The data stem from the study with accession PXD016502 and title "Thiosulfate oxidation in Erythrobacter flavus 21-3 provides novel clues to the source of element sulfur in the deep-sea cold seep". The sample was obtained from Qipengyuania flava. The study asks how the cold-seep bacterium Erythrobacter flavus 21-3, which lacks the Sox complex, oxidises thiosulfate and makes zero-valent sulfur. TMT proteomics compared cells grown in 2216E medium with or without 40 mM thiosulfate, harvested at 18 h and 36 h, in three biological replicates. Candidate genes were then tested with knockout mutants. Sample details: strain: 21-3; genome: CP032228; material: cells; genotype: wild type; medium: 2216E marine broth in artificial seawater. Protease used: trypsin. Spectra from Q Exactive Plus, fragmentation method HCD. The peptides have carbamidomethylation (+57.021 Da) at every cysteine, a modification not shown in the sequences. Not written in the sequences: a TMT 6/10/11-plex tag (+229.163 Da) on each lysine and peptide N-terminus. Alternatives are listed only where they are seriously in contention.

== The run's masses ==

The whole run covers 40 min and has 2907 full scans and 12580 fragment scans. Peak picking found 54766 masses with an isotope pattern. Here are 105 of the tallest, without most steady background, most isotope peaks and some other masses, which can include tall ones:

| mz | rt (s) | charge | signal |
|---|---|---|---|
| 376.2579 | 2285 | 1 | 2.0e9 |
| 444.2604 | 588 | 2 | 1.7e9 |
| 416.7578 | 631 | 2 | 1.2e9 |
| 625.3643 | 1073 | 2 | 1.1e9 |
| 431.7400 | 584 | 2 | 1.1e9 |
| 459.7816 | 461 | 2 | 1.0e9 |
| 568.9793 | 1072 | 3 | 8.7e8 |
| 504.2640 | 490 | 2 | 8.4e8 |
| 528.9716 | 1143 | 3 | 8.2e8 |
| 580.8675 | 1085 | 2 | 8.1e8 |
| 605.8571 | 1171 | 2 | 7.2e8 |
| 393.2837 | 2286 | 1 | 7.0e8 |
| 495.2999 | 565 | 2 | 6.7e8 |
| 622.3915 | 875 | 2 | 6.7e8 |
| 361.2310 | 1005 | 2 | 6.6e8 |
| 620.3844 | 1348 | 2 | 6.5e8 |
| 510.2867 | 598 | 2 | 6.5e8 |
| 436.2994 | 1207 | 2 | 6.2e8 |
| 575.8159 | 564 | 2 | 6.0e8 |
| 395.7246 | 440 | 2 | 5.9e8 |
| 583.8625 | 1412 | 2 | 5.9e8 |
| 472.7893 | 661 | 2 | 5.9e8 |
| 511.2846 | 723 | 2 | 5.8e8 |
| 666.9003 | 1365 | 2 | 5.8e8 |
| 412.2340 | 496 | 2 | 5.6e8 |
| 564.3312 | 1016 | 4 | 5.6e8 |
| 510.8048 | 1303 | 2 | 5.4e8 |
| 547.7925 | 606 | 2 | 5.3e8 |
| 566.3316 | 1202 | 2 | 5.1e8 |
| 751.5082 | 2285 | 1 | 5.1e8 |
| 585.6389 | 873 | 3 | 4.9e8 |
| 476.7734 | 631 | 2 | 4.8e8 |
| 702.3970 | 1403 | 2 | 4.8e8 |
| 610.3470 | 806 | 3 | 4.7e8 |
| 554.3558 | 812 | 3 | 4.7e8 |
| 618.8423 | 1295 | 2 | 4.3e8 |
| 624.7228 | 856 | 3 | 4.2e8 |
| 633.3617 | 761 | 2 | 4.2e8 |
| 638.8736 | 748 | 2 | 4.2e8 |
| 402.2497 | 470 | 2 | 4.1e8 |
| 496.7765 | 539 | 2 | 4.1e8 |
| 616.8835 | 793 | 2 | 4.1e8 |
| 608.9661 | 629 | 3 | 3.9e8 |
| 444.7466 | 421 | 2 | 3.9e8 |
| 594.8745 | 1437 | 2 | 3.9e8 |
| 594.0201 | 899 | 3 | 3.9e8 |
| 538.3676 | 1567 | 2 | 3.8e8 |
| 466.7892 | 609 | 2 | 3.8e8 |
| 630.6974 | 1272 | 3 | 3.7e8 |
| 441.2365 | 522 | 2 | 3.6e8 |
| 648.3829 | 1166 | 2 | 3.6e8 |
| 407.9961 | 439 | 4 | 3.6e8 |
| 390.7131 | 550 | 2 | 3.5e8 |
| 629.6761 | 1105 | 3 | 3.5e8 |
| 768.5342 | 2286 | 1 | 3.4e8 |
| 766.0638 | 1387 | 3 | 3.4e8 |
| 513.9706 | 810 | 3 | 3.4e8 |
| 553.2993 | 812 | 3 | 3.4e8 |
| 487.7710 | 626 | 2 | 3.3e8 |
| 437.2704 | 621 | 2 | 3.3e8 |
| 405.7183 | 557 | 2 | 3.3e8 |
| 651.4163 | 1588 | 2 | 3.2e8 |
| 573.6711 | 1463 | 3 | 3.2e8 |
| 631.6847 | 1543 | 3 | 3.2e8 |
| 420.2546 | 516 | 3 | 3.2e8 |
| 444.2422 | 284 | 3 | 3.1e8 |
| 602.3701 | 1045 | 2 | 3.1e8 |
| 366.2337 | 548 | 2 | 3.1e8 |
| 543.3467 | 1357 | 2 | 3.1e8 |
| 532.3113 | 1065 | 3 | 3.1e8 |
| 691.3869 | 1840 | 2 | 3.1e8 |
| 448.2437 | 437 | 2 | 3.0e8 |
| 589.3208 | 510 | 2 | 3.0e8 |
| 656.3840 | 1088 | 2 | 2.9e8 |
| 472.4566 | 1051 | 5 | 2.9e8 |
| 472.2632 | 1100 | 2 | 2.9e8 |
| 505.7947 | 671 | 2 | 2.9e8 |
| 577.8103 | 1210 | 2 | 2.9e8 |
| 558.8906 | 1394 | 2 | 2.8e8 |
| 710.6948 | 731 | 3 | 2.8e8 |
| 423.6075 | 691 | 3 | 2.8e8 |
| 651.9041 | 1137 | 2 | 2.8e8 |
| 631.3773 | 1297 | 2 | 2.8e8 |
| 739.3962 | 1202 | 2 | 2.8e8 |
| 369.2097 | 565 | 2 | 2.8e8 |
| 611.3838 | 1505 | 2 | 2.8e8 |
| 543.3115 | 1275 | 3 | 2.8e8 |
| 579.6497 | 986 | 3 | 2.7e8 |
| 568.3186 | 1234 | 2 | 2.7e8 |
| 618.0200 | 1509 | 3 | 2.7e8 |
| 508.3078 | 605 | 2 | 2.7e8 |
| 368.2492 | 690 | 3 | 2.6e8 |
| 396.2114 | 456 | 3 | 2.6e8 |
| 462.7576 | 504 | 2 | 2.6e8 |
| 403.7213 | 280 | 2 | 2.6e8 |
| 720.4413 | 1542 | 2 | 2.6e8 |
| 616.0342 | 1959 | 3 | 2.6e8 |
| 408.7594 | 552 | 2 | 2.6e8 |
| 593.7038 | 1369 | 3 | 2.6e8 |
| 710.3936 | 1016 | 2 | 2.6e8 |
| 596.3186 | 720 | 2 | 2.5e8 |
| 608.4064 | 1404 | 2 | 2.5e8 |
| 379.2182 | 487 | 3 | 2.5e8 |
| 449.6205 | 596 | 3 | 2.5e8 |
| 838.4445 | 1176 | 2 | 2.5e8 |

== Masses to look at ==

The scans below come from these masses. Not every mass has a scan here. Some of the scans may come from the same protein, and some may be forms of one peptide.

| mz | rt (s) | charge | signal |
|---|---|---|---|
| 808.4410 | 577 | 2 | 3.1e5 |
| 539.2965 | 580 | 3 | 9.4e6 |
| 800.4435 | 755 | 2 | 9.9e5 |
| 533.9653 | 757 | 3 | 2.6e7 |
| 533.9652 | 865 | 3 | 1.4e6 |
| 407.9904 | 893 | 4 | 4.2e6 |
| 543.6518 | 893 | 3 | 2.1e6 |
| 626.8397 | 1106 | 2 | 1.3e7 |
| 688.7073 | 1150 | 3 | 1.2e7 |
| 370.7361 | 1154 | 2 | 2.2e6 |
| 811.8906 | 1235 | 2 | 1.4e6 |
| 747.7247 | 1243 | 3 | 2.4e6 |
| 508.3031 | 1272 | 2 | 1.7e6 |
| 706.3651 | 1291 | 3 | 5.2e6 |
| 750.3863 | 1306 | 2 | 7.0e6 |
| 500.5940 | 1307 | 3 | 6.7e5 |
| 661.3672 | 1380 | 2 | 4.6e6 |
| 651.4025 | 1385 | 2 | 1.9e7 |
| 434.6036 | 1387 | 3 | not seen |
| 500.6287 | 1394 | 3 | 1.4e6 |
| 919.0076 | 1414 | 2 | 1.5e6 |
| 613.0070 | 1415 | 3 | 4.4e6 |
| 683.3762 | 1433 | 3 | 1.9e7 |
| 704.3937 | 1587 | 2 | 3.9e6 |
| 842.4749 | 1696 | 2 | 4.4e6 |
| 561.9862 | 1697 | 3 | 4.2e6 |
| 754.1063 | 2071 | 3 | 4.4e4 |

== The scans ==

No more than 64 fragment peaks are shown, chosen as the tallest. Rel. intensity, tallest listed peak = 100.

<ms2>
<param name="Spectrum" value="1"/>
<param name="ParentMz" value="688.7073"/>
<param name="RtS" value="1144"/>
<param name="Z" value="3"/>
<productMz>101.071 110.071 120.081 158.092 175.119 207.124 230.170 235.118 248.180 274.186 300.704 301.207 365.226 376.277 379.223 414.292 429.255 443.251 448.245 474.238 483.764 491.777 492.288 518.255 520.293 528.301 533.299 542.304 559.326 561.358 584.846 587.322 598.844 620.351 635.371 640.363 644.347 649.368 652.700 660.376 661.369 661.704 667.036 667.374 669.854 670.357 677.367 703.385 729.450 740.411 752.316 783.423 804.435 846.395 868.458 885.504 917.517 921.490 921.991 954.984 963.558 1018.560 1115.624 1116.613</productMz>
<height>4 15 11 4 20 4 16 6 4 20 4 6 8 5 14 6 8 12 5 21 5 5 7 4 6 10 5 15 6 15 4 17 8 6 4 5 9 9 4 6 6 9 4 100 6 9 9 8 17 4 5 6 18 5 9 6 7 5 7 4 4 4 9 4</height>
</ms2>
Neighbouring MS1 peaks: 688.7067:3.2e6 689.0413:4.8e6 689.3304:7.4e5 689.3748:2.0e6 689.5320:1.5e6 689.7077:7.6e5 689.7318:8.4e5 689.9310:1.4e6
Annotated peaks:
imm. Q: 101.071
imm. F: 120.081
y1-17: 158.092
y1: 175.119
whole tag: 230.170
b4^2+: 379.223
b5^2+: 443.251
b6^2+: 491.777
y4: 492.288
b7-18^2+: 533.299
b7^2+: 542.304
b8^2+: 598.844
y5: 620.351
b9-18^2+: 640.363
b9^2+: 649.368
precursor-64^3+: 667.374
y6-64: 703.385
b4-17: 740.411
y7-64: 804.435
b5: 885.504
y8-64: 917.517
y9-64: 1018.560
y10-64: 1115.624
Sequence: IREEQPTITM(ox)QGFLR, 99%
From: Parvulin-like PPIase (D0Y83_11290, A0A5P6NCK3, Qipengyuania flava)

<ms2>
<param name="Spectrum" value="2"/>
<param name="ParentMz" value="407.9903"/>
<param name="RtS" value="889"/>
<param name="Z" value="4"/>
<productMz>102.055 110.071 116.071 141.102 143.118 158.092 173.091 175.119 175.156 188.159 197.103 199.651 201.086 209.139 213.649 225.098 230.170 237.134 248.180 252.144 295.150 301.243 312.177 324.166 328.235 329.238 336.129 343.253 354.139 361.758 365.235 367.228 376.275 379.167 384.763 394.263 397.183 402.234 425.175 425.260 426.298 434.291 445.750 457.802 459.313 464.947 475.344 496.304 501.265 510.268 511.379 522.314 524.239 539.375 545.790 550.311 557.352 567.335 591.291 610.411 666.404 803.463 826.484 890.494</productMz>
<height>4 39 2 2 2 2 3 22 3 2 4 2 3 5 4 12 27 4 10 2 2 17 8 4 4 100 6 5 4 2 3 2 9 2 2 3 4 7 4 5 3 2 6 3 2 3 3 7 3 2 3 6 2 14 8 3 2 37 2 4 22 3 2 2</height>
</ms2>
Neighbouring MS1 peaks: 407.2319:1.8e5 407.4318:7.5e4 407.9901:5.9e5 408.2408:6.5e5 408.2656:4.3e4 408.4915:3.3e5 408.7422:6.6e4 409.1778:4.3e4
Annotated peaks:
imm. E: 102.055
imm. H: 110.071
y1-17: 158.092
AE-28 internal: 173.091
y1: 175.119
SH-28 internal: 197.103
AE internal: 201.086
HV-28 internal: 209.139
SH internal: 225.098
whole tag: 230.170
HV internal: 237.134
y2-17: 295.150
a1: 301.243
y2: 312.177
SHV internal: 324.166
b1: 329.238
ESH-18 internal: 336.129
ESH internal: 354.139
y7^2+: 402.234
AESH internal: 425.175
y3: 425.260
y8^2+: 445.750
y9-18^2+: 501.265
y9^2+: 510.268
a3: 511.379
b3: 539.375
y10^2+: 545.790
y5-17: 550.311
y5: 567.335
b4: 610.411
y6: 666.404
y7: 803.463
b6: 826.484
y8: 890.494
Sequence: VPLAESHVAALHR, 99%
From: Thioredoxin reductase (D0Y83_07440, A0A5P6NAZ4, Qipengyuania flava)

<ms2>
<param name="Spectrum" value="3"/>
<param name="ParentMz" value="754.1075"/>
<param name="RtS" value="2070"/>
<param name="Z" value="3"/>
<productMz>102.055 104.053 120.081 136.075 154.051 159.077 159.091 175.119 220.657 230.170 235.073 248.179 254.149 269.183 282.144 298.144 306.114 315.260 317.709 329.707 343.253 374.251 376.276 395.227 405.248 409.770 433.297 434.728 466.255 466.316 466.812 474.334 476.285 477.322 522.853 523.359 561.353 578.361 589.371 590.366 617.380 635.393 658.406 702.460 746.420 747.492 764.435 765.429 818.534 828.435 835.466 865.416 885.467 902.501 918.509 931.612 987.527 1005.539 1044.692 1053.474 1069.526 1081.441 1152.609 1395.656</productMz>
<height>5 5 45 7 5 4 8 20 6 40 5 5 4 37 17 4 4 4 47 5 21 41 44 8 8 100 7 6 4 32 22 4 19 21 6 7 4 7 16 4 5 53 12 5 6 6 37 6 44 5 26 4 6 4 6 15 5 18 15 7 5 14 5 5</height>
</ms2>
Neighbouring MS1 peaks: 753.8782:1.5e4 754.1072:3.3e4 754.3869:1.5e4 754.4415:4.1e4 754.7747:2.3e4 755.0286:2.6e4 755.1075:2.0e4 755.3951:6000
Annotated peaks:
imm. E: 102.055
imm. M: 104.053
imm. F: 120.081
whole tag: 230.170
a1: 315.260
b1: 343.253
y1: 376.276
PPPI internal: 405.248
PPPIA internal: 476.285
y2: 477.322
y3-17: 561.353
y3: 578.361
PPPIAL internal: 589.371
y4-18: 617.380
y4: 635.393
y5-18: 746.420
b5: 747.492
y5: 764.435
b6: 818.534
y6: 835.466
y15-17^2+: 902.501
y7-64: 918.509
b7: 931.612
y8-64: 1005.539
b8: 1044.692
y8: 1069.526
y9-64: 1152.609
Sequence: IPPPIALLFSM(ox)AEGTTK, 99%
From: Parvulin-like PPIase (D0Y83_11290, A0A5P6NCK3, Qipengyuania flava)

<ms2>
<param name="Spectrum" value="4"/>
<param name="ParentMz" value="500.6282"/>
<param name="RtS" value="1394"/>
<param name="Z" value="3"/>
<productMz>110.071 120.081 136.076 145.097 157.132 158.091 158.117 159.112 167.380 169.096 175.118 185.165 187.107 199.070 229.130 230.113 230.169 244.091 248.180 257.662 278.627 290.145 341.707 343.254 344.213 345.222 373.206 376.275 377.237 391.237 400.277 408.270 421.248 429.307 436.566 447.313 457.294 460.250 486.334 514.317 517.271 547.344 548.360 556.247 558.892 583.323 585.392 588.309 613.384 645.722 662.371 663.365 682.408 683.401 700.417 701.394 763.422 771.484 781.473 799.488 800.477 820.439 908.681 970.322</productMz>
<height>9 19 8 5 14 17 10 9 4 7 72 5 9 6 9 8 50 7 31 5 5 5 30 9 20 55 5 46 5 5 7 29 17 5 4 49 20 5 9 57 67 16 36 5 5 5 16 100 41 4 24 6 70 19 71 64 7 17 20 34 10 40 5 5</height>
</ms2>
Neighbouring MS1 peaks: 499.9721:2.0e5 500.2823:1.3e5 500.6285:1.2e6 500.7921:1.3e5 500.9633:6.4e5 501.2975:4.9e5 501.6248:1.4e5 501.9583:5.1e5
Annotated peaks:
y1-17: 158.091
VS-28 internal: 159.112
VS-18 internal: 169.096
y1: 175.118
VS internal: 187.107
y2-17: 229.130
whole tag: 230.169
AGD internal: 244.091
b1: 344.213
y3: 345.222
b2: 457.294
y4: 460.250
b3: 514.317
y5: 517.271
a4: 585.392
y6: 588.309
b4: 613.384
b5-18: 682.408
b5: 700.417
y7: 701.394
b6-18: 781.473
b6: 799.488
Sequence: NLGVSVLAGDVAR, 99%
From: P-type Zn(2+) transporter (D0Y83_08865, A0A5P6NBH1, Qipengyuania flava)

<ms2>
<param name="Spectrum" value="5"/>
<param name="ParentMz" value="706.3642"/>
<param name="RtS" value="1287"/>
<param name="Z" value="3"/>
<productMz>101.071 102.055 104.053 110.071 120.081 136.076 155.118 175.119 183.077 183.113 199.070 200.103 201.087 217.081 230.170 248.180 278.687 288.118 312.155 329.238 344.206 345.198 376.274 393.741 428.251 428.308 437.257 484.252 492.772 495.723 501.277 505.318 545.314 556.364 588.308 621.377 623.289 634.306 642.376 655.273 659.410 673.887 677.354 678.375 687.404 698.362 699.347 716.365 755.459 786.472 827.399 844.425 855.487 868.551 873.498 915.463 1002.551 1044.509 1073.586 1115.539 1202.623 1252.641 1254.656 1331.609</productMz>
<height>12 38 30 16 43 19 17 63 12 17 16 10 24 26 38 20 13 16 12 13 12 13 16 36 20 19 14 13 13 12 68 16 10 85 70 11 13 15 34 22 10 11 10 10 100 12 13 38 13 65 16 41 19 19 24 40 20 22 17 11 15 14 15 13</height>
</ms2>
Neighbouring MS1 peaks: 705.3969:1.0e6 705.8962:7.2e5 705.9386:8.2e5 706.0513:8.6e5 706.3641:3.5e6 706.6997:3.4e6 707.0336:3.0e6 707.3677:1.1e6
Annotated peaks:
imm. Q: 101.071
imm. E: 102.055
imm. M: 104.053
y1: 175.119
EA-18 internal: 183.077
SE-18 internal: 199.070
AQ internal: 200.103
EA internal: 201.087
SE internal: 217.081
whole tag: 230.170
SEA internal: 288.118
b1: 329.238
b2: 428.308
y4-17: 484.252
y4: 501.277
b3: 556.364
y5: 588.308
a4: 659.410
b4: 687.404
y6-18: 698.362
y6-17: 699.347
y6: 716.365
b5: 786.472
y7-17: 827.399
y7: 844.425
b6-18: 855.487
b6: 873.498
y8: 915.463
b7: 1002.551
y9: 1044.509
b8: 1073.586
y10: 1115.539
b9: 1202.623
y12: 1331.609
Sequence: VVQMVSEAEAQQSPTQR, 99%
From: P-type Zn(2+) transporter (D0Y83_08865, A0A5P6NBH1, Qipengyuania flava)

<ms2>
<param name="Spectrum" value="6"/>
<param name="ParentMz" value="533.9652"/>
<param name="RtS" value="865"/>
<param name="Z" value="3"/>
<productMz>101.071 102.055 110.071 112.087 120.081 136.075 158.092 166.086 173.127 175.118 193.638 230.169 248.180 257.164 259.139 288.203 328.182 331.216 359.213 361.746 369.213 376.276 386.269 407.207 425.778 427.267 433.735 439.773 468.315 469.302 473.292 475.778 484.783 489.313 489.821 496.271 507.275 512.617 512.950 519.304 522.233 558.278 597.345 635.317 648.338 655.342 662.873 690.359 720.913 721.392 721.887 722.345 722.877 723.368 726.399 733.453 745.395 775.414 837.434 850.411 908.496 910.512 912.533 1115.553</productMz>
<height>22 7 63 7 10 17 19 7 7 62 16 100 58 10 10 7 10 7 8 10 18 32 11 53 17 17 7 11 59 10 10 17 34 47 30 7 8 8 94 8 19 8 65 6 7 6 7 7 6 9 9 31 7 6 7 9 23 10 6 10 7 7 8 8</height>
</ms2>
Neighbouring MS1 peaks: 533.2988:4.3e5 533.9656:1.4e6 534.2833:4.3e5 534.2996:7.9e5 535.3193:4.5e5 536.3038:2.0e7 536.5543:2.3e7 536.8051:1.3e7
Annotated peaks:
imm. Q: 101.071
imm. R-17: 112.087
y1-17: 158.092
y1: 175.118
b1^2+: 193.638
whole tag: 230.169
y2-17: 259.139
b4-18^2+: 331.216
b1: 386.269
y3: 407.207
b6^2+: 439.773
b2-17: 468.315
y4: 522.233
y10^2+: 558.278
b9^2+: 597.345
y5: 635.317
b10^2+: 662.873
y6: 722.345
b5-17: 733.453
y7: 850.411
y10: 1115.553
Sequence: RVPPAQSIDMTR, 99%
From: Parvulin-like PPIase (D0Y83_11290, A0A5P6NCK3, Qipengyuania flava)

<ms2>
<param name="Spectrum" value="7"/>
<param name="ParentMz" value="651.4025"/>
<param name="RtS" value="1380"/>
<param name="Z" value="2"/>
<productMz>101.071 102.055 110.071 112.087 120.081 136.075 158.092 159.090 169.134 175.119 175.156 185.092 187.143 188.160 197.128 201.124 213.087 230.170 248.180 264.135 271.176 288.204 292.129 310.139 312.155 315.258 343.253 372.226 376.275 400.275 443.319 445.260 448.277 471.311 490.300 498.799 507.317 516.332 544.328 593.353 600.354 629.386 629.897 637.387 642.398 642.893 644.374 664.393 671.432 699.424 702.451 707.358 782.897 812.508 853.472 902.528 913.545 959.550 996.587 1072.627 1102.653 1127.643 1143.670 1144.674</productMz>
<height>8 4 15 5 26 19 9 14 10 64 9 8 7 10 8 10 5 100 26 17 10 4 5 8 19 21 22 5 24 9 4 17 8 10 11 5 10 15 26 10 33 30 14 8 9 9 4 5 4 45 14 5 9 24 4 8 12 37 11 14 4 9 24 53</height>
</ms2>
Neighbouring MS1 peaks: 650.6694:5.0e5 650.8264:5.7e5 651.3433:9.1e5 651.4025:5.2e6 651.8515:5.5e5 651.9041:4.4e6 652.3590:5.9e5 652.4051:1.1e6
Annotated peaks:
imm. E: 102.055
imm. R-17: 112.087
y1-17: 158.092
y1: 175.119
whole tag: 230.170
y2-17: 271.176
y2: 288.204
a1: 315.258
b1: 343.253
y3-17: 372.226
b2: 400.275
a3: 443.319
b3: 471.311
y4: 490.300
b4: 600.354
precursor-18^2+: 642.398
precursor-17^2+: 642.893
a5: 671.432
b5: 699.424
y6: 702.451
b6: 812.508
y8: 902.528
b7: 913.545
y9: 959.550
b8-18: 996.587
Sequence: LGAEVITTIR, 99%
From: DNA-binding response regulator (D0Y83_08425, A0A222EVQ1, Qipengyuania flava)

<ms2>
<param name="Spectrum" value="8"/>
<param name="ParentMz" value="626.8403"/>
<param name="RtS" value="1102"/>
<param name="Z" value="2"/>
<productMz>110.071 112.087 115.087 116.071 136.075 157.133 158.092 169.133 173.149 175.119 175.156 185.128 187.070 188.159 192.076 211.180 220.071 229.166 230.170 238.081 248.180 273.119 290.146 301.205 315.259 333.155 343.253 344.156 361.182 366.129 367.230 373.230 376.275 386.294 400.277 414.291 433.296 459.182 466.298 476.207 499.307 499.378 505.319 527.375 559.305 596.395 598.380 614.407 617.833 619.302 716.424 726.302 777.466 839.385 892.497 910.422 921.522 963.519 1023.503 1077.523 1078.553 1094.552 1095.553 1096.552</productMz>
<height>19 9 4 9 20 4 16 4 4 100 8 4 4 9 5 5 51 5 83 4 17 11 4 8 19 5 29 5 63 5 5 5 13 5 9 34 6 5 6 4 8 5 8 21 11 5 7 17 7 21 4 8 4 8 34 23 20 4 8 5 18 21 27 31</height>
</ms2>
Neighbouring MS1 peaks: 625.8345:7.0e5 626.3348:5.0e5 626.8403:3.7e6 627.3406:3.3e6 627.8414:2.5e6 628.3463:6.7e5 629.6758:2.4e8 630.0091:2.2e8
Annotated peaks:
imm. R-17: 112.087
imm. Y: 136.075
AI-28 internal: 157.133
y1-17: 158.092
y1: 175.119
AI internal: 185.128
DA internal: 187.070
whole tag: 230.170
y2-17: 273.119
y2: 290.146
a1: 315.259
b1: 343.253
y3-17: 344.156
y3: 361.182
SYD internal: 366.129
a2: 386.294
b2: 414.291
y4-17: 459.182
y4: 476.207
a3: 499.378
b3: 527.375
b4-18: 596.395
b4: 614.407
precursor-18^2+: 617.833
y6: 726.302
b5: 777.466
y7: 839.385
b6: 892.497
y8: 910.422
b7: 963.519
b8: 1078.553
Sequence: LAISYDADR, 99%
From: P-type Zn(2+) transporter (D0Y83_08865, A0A5P6NBH1, Qipengyuania flava)

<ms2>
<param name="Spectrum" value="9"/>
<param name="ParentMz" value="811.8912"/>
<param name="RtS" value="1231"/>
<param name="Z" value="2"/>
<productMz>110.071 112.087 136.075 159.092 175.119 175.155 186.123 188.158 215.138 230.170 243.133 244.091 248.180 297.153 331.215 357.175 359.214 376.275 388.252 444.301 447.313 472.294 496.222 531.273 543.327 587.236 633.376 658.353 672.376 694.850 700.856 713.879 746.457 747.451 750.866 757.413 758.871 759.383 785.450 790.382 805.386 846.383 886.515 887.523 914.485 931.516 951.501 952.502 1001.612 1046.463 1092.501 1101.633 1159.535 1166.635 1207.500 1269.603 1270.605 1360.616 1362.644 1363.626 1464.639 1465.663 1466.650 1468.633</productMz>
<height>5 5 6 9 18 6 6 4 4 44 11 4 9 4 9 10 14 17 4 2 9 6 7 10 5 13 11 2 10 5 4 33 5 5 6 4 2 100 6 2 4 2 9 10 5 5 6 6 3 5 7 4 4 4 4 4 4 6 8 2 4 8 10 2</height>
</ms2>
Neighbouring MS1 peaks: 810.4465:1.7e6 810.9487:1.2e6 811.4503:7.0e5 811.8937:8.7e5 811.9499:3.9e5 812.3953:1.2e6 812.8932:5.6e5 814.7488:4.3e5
Annotated peaks:
imm. R-17: 112.087
imm. W: 159.092
y1: 175.119
whole tag: 230.170
a1: 388.252
b2: 531.273
y8: 805.386
y11: 1092.501
Sequence: WDASEAGTGTWGR, 40%
From: FMN-binding negative transcriptional regulator (D0Y83_06755, A0A5P6NAG6, Qipengyuania flava), if the peptide is right

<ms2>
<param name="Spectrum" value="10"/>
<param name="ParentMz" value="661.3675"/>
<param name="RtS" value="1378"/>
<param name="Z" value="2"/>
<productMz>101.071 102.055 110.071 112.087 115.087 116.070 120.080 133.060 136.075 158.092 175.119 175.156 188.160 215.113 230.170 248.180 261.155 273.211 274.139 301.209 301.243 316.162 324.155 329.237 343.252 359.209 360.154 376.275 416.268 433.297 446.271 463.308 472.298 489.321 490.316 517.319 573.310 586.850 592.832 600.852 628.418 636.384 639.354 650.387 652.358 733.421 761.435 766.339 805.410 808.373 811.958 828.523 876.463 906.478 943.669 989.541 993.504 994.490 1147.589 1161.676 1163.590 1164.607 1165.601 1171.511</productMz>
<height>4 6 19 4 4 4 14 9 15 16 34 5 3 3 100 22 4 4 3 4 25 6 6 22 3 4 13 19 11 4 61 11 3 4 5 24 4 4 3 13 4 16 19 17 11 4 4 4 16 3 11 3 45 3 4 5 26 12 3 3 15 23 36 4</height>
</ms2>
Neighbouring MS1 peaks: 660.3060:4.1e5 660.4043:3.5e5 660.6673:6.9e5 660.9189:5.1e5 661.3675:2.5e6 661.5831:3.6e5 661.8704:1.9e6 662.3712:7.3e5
Annotated peaks:
imm. R-17: 112.087
imm. F: 120.080
y1-17: 158.092
y1: 175.119
y2-17: 215.113
whole tag: 230.170
a1: 301.243
y3-17: 316.162
b1: 329.237
PFD internal: 360.154
b2: 416.268
y4: 446.271
a3: 489.321
b3: 517.319
precursor-18^2+: 652.358
b5: 761.435
y7: 805.410
b6: 876.463
b7: 989.541
y9: 993.504
Sequence: VSTPFDLTGR, 99%
From: 2-dehydro-3-deoxy-D-gluconate 5-dehydrogenase (kduD, A0A5P6NEM5, Qipengyuania flava)

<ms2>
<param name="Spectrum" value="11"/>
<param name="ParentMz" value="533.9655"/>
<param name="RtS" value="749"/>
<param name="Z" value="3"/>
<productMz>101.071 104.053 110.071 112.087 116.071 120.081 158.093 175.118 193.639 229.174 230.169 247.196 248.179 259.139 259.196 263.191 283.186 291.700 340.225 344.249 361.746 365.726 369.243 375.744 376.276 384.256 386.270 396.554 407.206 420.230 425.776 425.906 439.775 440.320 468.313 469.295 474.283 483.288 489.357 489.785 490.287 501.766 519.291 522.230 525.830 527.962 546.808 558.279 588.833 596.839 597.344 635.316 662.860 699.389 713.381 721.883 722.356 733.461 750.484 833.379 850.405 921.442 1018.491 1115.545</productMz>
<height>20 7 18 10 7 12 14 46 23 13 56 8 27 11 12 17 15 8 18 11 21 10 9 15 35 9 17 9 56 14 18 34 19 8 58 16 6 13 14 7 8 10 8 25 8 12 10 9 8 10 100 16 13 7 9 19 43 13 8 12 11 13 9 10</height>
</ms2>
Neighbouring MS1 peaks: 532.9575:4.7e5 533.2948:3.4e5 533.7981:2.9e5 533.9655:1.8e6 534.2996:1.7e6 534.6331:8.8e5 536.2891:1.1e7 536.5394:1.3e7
The same precursor as scan 6, but 2 min earlier. Recurring here: that scan's y1, y3, y4, y5, y6, y7, y10 and y10^2+.
Annotated peaks:
imm. Q: 101.071
imm. M: 104.053
imm. R-17: 112.087
y1-17: 158.093
y1: 175.118
b1^2+: 193.639
whole tag: 230.169
y2-17: 259.139
b3-17^2+: 283.186
b3^2+: 291.700
b4^2+: 340.225
b5^2+: 375.744
b1: 386.270
y3: 407.206
b6^2+: 439.775
b2-17: 468.313
b7-18^2+: 474.283
b7^2+: 483.288
y4: 522.230
precursor-18^3+: 527.962
y10^2+: 558.279
b9-17^2+: 588.833
b9^2+: 597.344
y5: 635.316
b10^2+: 662.860
b11^2+: 713.381
y6: 722.356
b5-17: 733.461
b5: 750.484
y7-17: 833.379
y7: 850.405
y8: 921.442
y9: 1018.491
y10: 1115.545
Sequence: RVPPAQSIDMTR, 99%
From: Parvulin-like PPIase (D0Y83_11290, A0A5P6NCK3, Qipengyuania flava)

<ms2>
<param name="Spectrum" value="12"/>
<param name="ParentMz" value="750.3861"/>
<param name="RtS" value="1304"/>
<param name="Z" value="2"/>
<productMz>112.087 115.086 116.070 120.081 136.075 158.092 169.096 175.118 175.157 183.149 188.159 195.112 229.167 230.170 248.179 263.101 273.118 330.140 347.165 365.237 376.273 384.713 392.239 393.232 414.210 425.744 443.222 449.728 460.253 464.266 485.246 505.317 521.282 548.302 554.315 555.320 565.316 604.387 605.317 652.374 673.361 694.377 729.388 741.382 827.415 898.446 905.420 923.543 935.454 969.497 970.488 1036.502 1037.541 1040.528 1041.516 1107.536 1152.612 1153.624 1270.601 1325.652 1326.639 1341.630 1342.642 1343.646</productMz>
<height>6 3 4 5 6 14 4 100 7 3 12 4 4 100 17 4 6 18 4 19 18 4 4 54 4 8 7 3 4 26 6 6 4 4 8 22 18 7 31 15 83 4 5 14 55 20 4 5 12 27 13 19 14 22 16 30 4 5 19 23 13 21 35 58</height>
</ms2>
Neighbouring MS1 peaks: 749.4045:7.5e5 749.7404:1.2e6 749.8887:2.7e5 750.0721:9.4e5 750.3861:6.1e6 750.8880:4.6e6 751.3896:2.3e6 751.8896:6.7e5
Annotated peaks:
imm. R-17: 112.087
imm. F: 120.081
imm. Y: 136.075
y1-17: 158.092
y1: 175.118
whole tag: 230.170
FD internal: 263.101
y2-17: 273.118
y3-17: 330.140
y3: 347.165
a1: 365.237
b1: 393.232
y4-17: 443.222
y4: 460.253
b2: 464.266
b3: 565.316
y7: 673.361
b4-18: 694.377
precursor-18^2+: 741.382
b5: 827.415
b6: 898.446
y9: 935.454
b7: 969.497
y10: 1036.502
b8: 1040.528
y11: 1107.536
b11: 1325.652
Sequence: YATFDAAALGDR, 99%
From: Parvulin-like PPIase (D0Y83_11290, A0A5P6NCK3, Qipengyuania flava)

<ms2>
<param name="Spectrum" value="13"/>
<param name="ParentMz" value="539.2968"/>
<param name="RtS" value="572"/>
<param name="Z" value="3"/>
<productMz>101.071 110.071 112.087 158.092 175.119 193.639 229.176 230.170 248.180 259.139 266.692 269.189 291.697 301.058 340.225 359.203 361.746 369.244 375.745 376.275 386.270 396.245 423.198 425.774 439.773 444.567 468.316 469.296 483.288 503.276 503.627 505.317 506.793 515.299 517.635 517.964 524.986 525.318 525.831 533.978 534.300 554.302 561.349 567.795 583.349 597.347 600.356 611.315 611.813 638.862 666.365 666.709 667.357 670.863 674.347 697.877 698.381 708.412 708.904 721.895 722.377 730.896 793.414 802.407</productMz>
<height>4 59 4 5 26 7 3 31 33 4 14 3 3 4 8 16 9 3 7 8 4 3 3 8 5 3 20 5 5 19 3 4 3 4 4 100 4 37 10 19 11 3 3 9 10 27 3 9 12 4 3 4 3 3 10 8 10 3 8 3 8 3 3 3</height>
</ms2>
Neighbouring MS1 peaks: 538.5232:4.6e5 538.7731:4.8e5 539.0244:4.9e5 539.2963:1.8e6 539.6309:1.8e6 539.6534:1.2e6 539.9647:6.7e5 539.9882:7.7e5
Compared with scan 11, the neutral mass is about 15.99 Da heavier. Shared peaks include scan 11's b1^2+, b3^2+, b4^2+, b5^2+, b6^2+, b7^2+, b9^2+ and y1. Shifted by that mass, divided by the ion's charge: that scan's b10^2+ to 670.863, y3 to 423.198.
Annotated peaks:
imm. Q: 101.071
imm. R-17: 112.087
y1-17: 158.092
y1: 175.119
b1^2+: 193.639
whole tag: 230.170
y2-17: 259.139
b3^2+: 291.697
b4^2+: 340.225
y3-64: 359.203
b5^2+: 375.745
b1: 386.270
y3: 423.198
b6^2+: 439.773
b2-17: 468.316
b7^2+: 483.288
precursor-64^3+: 517.964
b9^2+: 597.347
b10^2+: 670.863
y6-64: 674.347
y7-64: 802.407
Sequence: RVPPAQSIDM(ox)TR, 99%
From: Parvulin-like PPIase (D0Y83_11290, A0A5P6NCK3, Qipengyuania flava)

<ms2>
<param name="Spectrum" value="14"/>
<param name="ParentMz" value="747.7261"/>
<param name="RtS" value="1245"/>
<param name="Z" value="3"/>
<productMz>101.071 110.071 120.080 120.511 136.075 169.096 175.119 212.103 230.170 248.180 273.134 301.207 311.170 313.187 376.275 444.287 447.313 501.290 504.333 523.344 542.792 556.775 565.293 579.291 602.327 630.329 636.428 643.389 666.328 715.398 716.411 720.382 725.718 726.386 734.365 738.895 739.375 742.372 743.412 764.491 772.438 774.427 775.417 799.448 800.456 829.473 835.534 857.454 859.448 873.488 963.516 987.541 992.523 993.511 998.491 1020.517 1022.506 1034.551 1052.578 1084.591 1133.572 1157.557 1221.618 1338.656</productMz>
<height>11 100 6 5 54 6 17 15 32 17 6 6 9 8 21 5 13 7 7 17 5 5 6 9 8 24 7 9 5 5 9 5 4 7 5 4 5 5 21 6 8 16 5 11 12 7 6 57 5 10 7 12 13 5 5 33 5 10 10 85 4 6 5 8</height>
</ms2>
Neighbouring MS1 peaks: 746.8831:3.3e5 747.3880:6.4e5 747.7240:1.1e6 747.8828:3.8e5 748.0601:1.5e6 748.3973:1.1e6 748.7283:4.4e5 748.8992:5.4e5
Annotated peaks:
imm. Q: 101.071
imm. H: 110.071
imm. Y: 136.075
y1: 175.119
PN internal: 212.103
whole tag: 230.170
b1: 301.207
PNV internal: 311.170
y4: 444.287
b3: 501.290
y10^2+: 542.792
b8^2+: 579.291
b4: 630.329
y6: 643.389
b11^2+: 734.365
b5: 743.412
y7: 774.427
b6: 857.454
y8: 873.488
y9: 987.541
a7: 992.523
b7: 1020.517
y10: 1084.591
b8: 1157.557
Sequence: AAEELNYHPNVMAQGLVR, 99%
From: LacI family DNA-binding transcriptional regulator (D0Y83_00675, A0A5P6N7Q5, Qipengyuania flava)

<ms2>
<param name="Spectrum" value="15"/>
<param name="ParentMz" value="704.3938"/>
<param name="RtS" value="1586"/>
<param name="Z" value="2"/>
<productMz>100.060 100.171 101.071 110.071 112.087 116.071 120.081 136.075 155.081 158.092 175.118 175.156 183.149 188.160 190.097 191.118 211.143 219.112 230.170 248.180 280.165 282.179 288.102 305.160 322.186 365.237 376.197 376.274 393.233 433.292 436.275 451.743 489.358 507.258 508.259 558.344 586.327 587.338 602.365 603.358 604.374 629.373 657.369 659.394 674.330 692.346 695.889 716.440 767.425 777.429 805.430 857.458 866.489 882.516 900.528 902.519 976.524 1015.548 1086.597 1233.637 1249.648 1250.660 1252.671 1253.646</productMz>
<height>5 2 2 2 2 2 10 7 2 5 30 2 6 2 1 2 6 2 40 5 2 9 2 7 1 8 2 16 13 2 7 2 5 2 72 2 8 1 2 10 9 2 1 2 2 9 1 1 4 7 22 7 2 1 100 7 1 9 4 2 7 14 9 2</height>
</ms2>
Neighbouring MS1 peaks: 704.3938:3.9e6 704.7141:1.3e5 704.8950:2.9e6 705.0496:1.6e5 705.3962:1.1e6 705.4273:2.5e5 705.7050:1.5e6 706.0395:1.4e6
Annotated peaks:
imm. R-17: 112.087
imm. F: 120.081
imm. Y: 136.075
y1-17: 158.092
y1: 175.118
LP-28 internal: 183.149
AF-28 internal: 191.118
LP internal: 211.143
AF internal: 219.112
whole tag: 230.170
PLA internal: 282.179
y2-17: 305.160
y2: 322.186
a1: 365.237
y3-17: 376.197
b1: 393.233
b2: 508.259
y5-17: 586.327
y5: 603.358
b4-18: 674.330
b4: 692.346
precursor-17^2+: 695.889
y6: 716.440
a5: 777.429
b5: 805.430
y8-18: 882.516
y8: 900.528
b7: 1015.548
b8: 1086.597
Sequence: YDPSLPLAFR, 99%
From: Transcriptional regulator (D0Y83_03865, A0A222ER43, Qipengyuania flava)

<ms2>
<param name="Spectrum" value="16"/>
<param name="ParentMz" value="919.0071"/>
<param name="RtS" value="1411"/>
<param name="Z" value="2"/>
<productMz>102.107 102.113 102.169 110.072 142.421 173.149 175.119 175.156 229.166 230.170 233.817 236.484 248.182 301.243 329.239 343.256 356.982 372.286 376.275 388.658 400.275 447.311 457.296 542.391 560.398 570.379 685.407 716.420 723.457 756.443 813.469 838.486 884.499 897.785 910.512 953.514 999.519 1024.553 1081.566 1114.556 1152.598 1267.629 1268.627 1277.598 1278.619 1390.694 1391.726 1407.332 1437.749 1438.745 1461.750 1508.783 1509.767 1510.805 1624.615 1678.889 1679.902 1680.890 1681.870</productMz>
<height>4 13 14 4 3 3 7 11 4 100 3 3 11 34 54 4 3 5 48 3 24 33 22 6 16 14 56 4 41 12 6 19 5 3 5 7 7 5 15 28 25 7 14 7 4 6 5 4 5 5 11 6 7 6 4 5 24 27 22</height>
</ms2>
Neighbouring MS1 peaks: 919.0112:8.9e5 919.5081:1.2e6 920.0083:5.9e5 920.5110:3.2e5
Annotated peaks:
whole tag: 230.170
a1: 301.243
b1: 329.239
a2: 372.286
y1: 376.275
b2: 400.275
y2: 447.311
b3: 457.296
y3: 560.398
b4: 570.379
b5: 685.407
y4: 723.457
b6: 756.443
b7: 813.469
y5: 838.486
b8: 884.499
precursor-17^2+: 910.512
y6: 953.514
b9: 999.519
y7: 1024.553
y8: 1081.566
b10: 1114.556
y9: 1152.598
y10: 1267.629
b11: 1277.598
b12: 1390.694
y12: 1437.749
y12 isotope: 1438.745
b13: 1461.750
y13: 1508.783
Sequence: VAGLDAGADDYLAK, 99%
From: DNA-binding response regulator (D0Y83_08425, A0A222EVQ1, Qipengyuania flava)

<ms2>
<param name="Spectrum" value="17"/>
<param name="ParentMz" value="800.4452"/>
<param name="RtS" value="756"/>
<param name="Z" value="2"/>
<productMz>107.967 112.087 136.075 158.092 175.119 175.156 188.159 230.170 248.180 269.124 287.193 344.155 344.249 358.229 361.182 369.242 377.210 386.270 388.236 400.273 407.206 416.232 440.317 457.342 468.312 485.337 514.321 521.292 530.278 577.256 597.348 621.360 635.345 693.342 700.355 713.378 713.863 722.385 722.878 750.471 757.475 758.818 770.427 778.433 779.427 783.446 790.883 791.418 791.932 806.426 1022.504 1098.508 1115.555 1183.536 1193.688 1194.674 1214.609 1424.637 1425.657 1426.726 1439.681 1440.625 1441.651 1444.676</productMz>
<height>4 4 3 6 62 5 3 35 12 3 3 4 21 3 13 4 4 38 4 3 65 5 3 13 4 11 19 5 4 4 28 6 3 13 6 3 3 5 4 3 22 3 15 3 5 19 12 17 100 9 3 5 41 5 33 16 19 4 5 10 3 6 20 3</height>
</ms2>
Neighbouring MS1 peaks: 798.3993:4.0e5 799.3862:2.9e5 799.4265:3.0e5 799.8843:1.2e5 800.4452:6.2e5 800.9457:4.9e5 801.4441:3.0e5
Same neutral mass as scan 11, in a different charge state and at about the same time. Shared peaks include scan 11's b1, b5, b9^2+, b11^2+, y1, y3 and y10.
Annotated peaks:
imm. R-17: 112.087
y1-17: 158.092
y1: 175.119
whole tag: 230.170
b1: 386.270
y3: 407.206
a2: 457.342
b2-17: 468.312
b2: 485.337
b9^2+: 597.348
b11^2+: 713.378
b5: 750.471
precursor-17^2+: 791.932
y10-17: 1098.508
y10: 1115.555
b9: 1193.688
y11: 1214.609
Sequence: RVPPAQSIDMTR, 90%
From: Parvulin-like PPIase (D0Y83_11290, A0A5P6NCK3, Qipengyuania flava)

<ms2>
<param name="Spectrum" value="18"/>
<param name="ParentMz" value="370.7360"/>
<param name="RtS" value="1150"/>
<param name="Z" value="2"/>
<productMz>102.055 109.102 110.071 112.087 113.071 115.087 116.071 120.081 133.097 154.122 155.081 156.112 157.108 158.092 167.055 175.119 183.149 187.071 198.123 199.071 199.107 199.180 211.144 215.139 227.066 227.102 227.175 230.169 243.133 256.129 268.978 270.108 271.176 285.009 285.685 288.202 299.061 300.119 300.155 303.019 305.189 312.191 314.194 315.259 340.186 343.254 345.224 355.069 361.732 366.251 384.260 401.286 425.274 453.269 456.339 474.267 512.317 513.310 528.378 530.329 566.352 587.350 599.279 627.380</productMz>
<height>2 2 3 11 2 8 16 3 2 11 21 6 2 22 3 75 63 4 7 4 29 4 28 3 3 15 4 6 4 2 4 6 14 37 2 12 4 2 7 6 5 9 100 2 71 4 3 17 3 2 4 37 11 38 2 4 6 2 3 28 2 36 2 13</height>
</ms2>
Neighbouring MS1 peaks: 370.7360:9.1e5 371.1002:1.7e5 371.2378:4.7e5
Annotated peaks: no assignments
Sequence: not identified

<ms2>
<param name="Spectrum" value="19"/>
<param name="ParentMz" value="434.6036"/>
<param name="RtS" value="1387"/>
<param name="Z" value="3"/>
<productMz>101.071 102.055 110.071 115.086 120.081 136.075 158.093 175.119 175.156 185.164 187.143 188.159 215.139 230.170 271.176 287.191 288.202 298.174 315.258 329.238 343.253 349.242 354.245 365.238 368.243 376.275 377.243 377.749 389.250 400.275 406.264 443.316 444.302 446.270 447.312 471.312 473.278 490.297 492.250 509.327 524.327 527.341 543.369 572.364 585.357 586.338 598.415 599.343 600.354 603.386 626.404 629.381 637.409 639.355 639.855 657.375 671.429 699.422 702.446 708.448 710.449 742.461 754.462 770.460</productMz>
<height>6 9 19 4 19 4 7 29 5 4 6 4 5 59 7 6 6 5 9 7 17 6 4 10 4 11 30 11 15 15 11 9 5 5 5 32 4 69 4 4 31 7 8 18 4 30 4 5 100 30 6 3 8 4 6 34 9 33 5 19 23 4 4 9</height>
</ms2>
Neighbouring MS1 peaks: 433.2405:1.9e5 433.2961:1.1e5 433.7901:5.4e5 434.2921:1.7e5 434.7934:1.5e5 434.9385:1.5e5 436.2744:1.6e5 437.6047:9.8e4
Same neutral mass as scan 7, at another charge and at about the same time. Shared peaks include that scan's b2, b3, b4, b5, y1, y2, y4 and y6.
Annotated peaks:
imm. E: 102.055
y1-17: 158.093
y1: 175.119
IT-28 internal: 187.143
IT internal: 215.139
whole tag: 230.170
y2-17: 271.176
y2: 288.202
a1: 315.258
b1: 343.253
y3: 389.250
b2: 400.275
a3: 443.316
b3: 471.312
y4: 490.297
b4: 600.354
y5: 603.386
a5: 671.429
b5: 699.422
y6: 702.446
Sequence: LGAEVITTIR, 99%
From: DNA-binding response regulator (D0Y83_08425, A0A222EVQ1, Qipengyuania flava)

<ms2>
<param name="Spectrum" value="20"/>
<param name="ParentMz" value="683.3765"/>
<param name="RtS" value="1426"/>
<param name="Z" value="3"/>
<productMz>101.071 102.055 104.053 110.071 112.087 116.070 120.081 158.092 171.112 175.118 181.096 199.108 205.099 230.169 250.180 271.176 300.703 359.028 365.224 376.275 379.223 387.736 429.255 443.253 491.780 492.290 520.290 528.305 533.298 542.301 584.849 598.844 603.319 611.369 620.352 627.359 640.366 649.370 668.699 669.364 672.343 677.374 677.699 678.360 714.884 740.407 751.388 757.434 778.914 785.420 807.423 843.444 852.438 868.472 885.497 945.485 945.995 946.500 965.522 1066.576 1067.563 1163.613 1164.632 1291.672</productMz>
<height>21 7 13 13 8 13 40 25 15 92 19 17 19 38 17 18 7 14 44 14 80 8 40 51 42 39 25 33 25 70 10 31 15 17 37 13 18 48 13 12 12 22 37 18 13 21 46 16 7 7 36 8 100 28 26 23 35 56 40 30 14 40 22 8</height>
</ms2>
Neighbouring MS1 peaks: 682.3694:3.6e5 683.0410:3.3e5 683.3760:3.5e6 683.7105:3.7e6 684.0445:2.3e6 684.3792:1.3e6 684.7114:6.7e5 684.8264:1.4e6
Compared with scan 1, this peptide measures about 15.99 Da lighter. Shared peaks include scan 1's b5^2+, b6^2+, b7^2+, b8^2+, b9^2+, y1, y4 and y5.
Annotated peaks:
imm. Q: 101.071
imm. E: 102.055
imm. M: 104.053
imm. R-17: 112.087
imm. F: 120.081
y1-17: 158.092
PT-28 internal: 171.112
y1: 175.118
PT-18 internal: 181.096
PT internal: 199.108
whole tag: 230.169
b2^2+: 250.180
y2-17: 271.176
b4^2+: 379.223
b5^2+: 443.253
b6^2+: 491.780
y4: 492.290
b7-18^2+: 533.298
b7^2+: 542.301
b8^2+: 598.844
y5-17: 603.319
b3-17: 611.369
y5: 620.352
b9-18^2+: 640.366
b9^2+: 649.370
precursor-18^3+: 677.374
precursor-17^3+: 677.699
b10^2+: 714.884
b4-17: 740.407
y6: 751.388
b4: 757.434
b11^2+: 778.914
b12^2+: 807.423
y7: 852.438
b5-17: 868.472
b5: 885.497
y8: 965.522
y9: 1066.576
y10: 1163.613
y11: 1291.672
Sequence: IREEQPTITMQGFLR, 99%
From: Parvulin-like PPIase (D0Y83_11290, A0A5P6NCK3, Qipengyuania flava)

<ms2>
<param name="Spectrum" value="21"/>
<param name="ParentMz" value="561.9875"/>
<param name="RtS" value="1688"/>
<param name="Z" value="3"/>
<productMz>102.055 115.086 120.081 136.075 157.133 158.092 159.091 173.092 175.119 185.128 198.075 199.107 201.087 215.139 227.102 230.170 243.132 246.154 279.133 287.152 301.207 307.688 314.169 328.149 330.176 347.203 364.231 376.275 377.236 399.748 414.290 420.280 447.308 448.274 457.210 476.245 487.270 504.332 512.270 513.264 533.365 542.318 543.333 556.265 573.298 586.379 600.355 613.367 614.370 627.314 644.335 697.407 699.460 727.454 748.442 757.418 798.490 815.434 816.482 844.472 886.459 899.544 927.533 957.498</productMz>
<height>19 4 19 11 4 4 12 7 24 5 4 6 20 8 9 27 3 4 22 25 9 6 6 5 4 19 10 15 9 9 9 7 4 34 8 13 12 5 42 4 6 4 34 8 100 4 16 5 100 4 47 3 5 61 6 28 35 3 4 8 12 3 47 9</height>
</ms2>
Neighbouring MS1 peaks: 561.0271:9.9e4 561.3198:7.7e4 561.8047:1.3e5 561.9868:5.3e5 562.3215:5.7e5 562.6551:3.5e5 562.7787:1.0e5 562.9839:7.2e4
Annotated peaks:
imm. E: 102.055
AL-28 internal: 157.133
y1-17: 158.092
TA internal: 173.092
y1: 175.119
AL internal: 185.128
PE-28 internal: 199.107
EA internal: 201.087
IE-28 internal: 215.139
PE internal: 227.102
whole tag: 230.170
IE internal: 243.132
y2: 246.154
y5^2+: 287.152
b1: 301.207
IEA internal: 314.169
PET internal: 328.149
y3-17: 330.176
y3: 347.203
b2: 414.290
y4: 476.245
b3: 543.333
y5: 573.298
a4: 586.379
b4: 614.370
y6-17: 627.314
y6: 644.335
a5: 699.460
b5: 727.454
y7: 757.418
b6: 798.490
y8: 886.459
b7: 927.533
y9: 957.498
Sequence: AIEALAELAPETAR, 99%
From: P-type Zn(2+) transporter (D0Y83_08865, A0A5P6NBH1, Qipengyuania flava)

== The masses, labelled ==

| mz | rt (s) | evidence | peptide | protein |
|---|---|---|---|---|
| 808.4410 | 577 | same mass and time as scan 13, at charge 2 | RVPPAQSIDM(ox)TR | Parvulin-like PPIase (A0A5P6NCK3) |
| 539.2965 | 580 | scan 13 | RVPPAQSIDM(ox)TR | Parvulin-like PPIase (A0A5P6NCK3) |
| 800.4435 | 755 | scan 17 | RVPPAQSIDMTR | Parvulin-like PPIase (A0A5P6NCK3) |
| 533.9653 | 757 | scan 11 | RVPPAQSIDMTR | Parvulin-like PPIase (A0A5P6NCK3) |
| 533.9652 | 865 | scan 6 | RVPPAQSIDMTR | Parvulin-like PPIase (A0A5P6NCK3) |
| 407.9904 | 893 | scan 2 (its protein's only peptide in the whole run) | VPLAESHVAALHR | Thioredoxin reductase (A0A5P6NAZ4) (rests on one peptide) |
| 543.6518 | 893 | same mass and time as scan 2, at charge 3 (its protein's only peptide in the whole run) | VPLAESHVAALHR | Thioredoxin reductase (A0A5P6NAZ4) (rests on one peptide) |
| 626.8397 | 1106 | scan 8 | LAISYDADR | P-type Zn(2+) transporter (A0A5P6NBH1) |
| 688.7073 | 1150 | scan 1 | IREEQPTITM(ox)QGFLR | Parvulin-like PPIase (A0A5P6NCK3) |
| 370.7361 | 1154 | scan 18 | unlabelled | - |
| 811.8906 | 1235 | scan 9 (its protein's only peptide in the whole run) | WDASEAGTGTWGR (only a guess) | FMN-binding negative transcriptional regulator (A0A5P6NAG6), if the peptide is right (rests on one peptide) |
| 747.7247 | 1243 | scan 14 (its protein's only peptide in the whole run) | AAEELNYHPNVMAQGLVR | LacI family DNA-binding transcriptional regulator (A0A5P6N7Q5) (rests on one peptide) |
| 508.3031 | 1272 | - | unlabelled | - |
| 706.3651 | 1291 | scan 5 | VVQMVSEAEAQQSPTQR | P-type Zn(2+) transporter (A0A5P6NBH1) |
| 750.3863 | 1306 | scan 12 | YATFDAAALGDR | Parvulin-like PPIase (A0A5P6NCK3) |
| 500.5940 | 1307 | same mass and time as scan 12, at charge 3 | YATFDAAALGDR | Parvulin-like PPIase (A0A5P6NCK3) |
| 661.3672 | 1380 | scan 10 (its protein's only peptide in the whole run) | VSTPFDLTGR | kduD (rests on one peptide) |
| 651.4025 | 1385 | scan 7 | LGAEVITTIR | DNA-binding response regulator (A0A222EVQ1) |
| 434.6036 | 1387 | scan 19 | LGAEVITTIR | DNA-binding response regulator (A0A222EVQ1) |
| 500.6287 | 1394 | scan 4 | NLGVSVLAGDVAR | P-type Zn(2+) transporter (A0A5P6NBH1) |
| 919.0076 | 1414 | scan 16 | VAGLDAGADDYLAK | DNA-binding response regulator (A0A222EVQ1) |
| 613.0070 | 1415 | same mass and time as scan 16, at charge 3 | VAGLDAGADDYLAK | DNA-binding response regulator (A0A222EVQ1) |
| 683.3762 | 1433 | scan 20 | IREEQPTITMQGFLR | Parvulin-like PPIase (A0A5P6NCK3) |
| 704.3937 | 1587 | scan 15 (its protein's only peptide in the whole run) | YDPSLPLAFR | Transcriptional regulator (A0A222ER43) (rests on one peptide) |
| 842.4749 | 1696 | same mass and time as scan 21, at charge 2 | AIEALAELAPETAR | P-type Zn(2+) transporter (A0A5P6NBH1) |
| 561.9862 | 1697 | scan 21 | AIEALAELAPETAR | P-type Zn(2+) transporter (A0A5P6NBH1) |
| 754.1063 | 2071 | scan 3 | IPPPIALLFSM(ox)AEGTTK | Parvulin-like PPIase (A0A5P6NCK3) |

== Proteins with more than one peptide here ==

- Scans 1, 3, 6, 11, 12, 13, 17 and 20: 4 peptides of Parvulin-like PPIase (D0Y83_11290, A0A5P6NCK3, Qipengyuania flava). These scans cover residues 73-87, 239-250, 530-541 and 552-568 of its 644 residues.
- Scans 4, 5, 8 and 21: 4 peptides of P-type Zn(2+) transporter (D0Y83_08865, A0A5P6NBH1, Qipengyuania flava). These scans cover residues 53-61, 142-154, 287-300 and 405-421 of its 831 residues.
- Scans 7, 16 and 19: 2 peptides of DNA-binding response regulator (D0Y83_08425, A0A222EVQ1, Qipengyuania flava). These scans cover residues 88-101 and 201-210 of its 225 residues.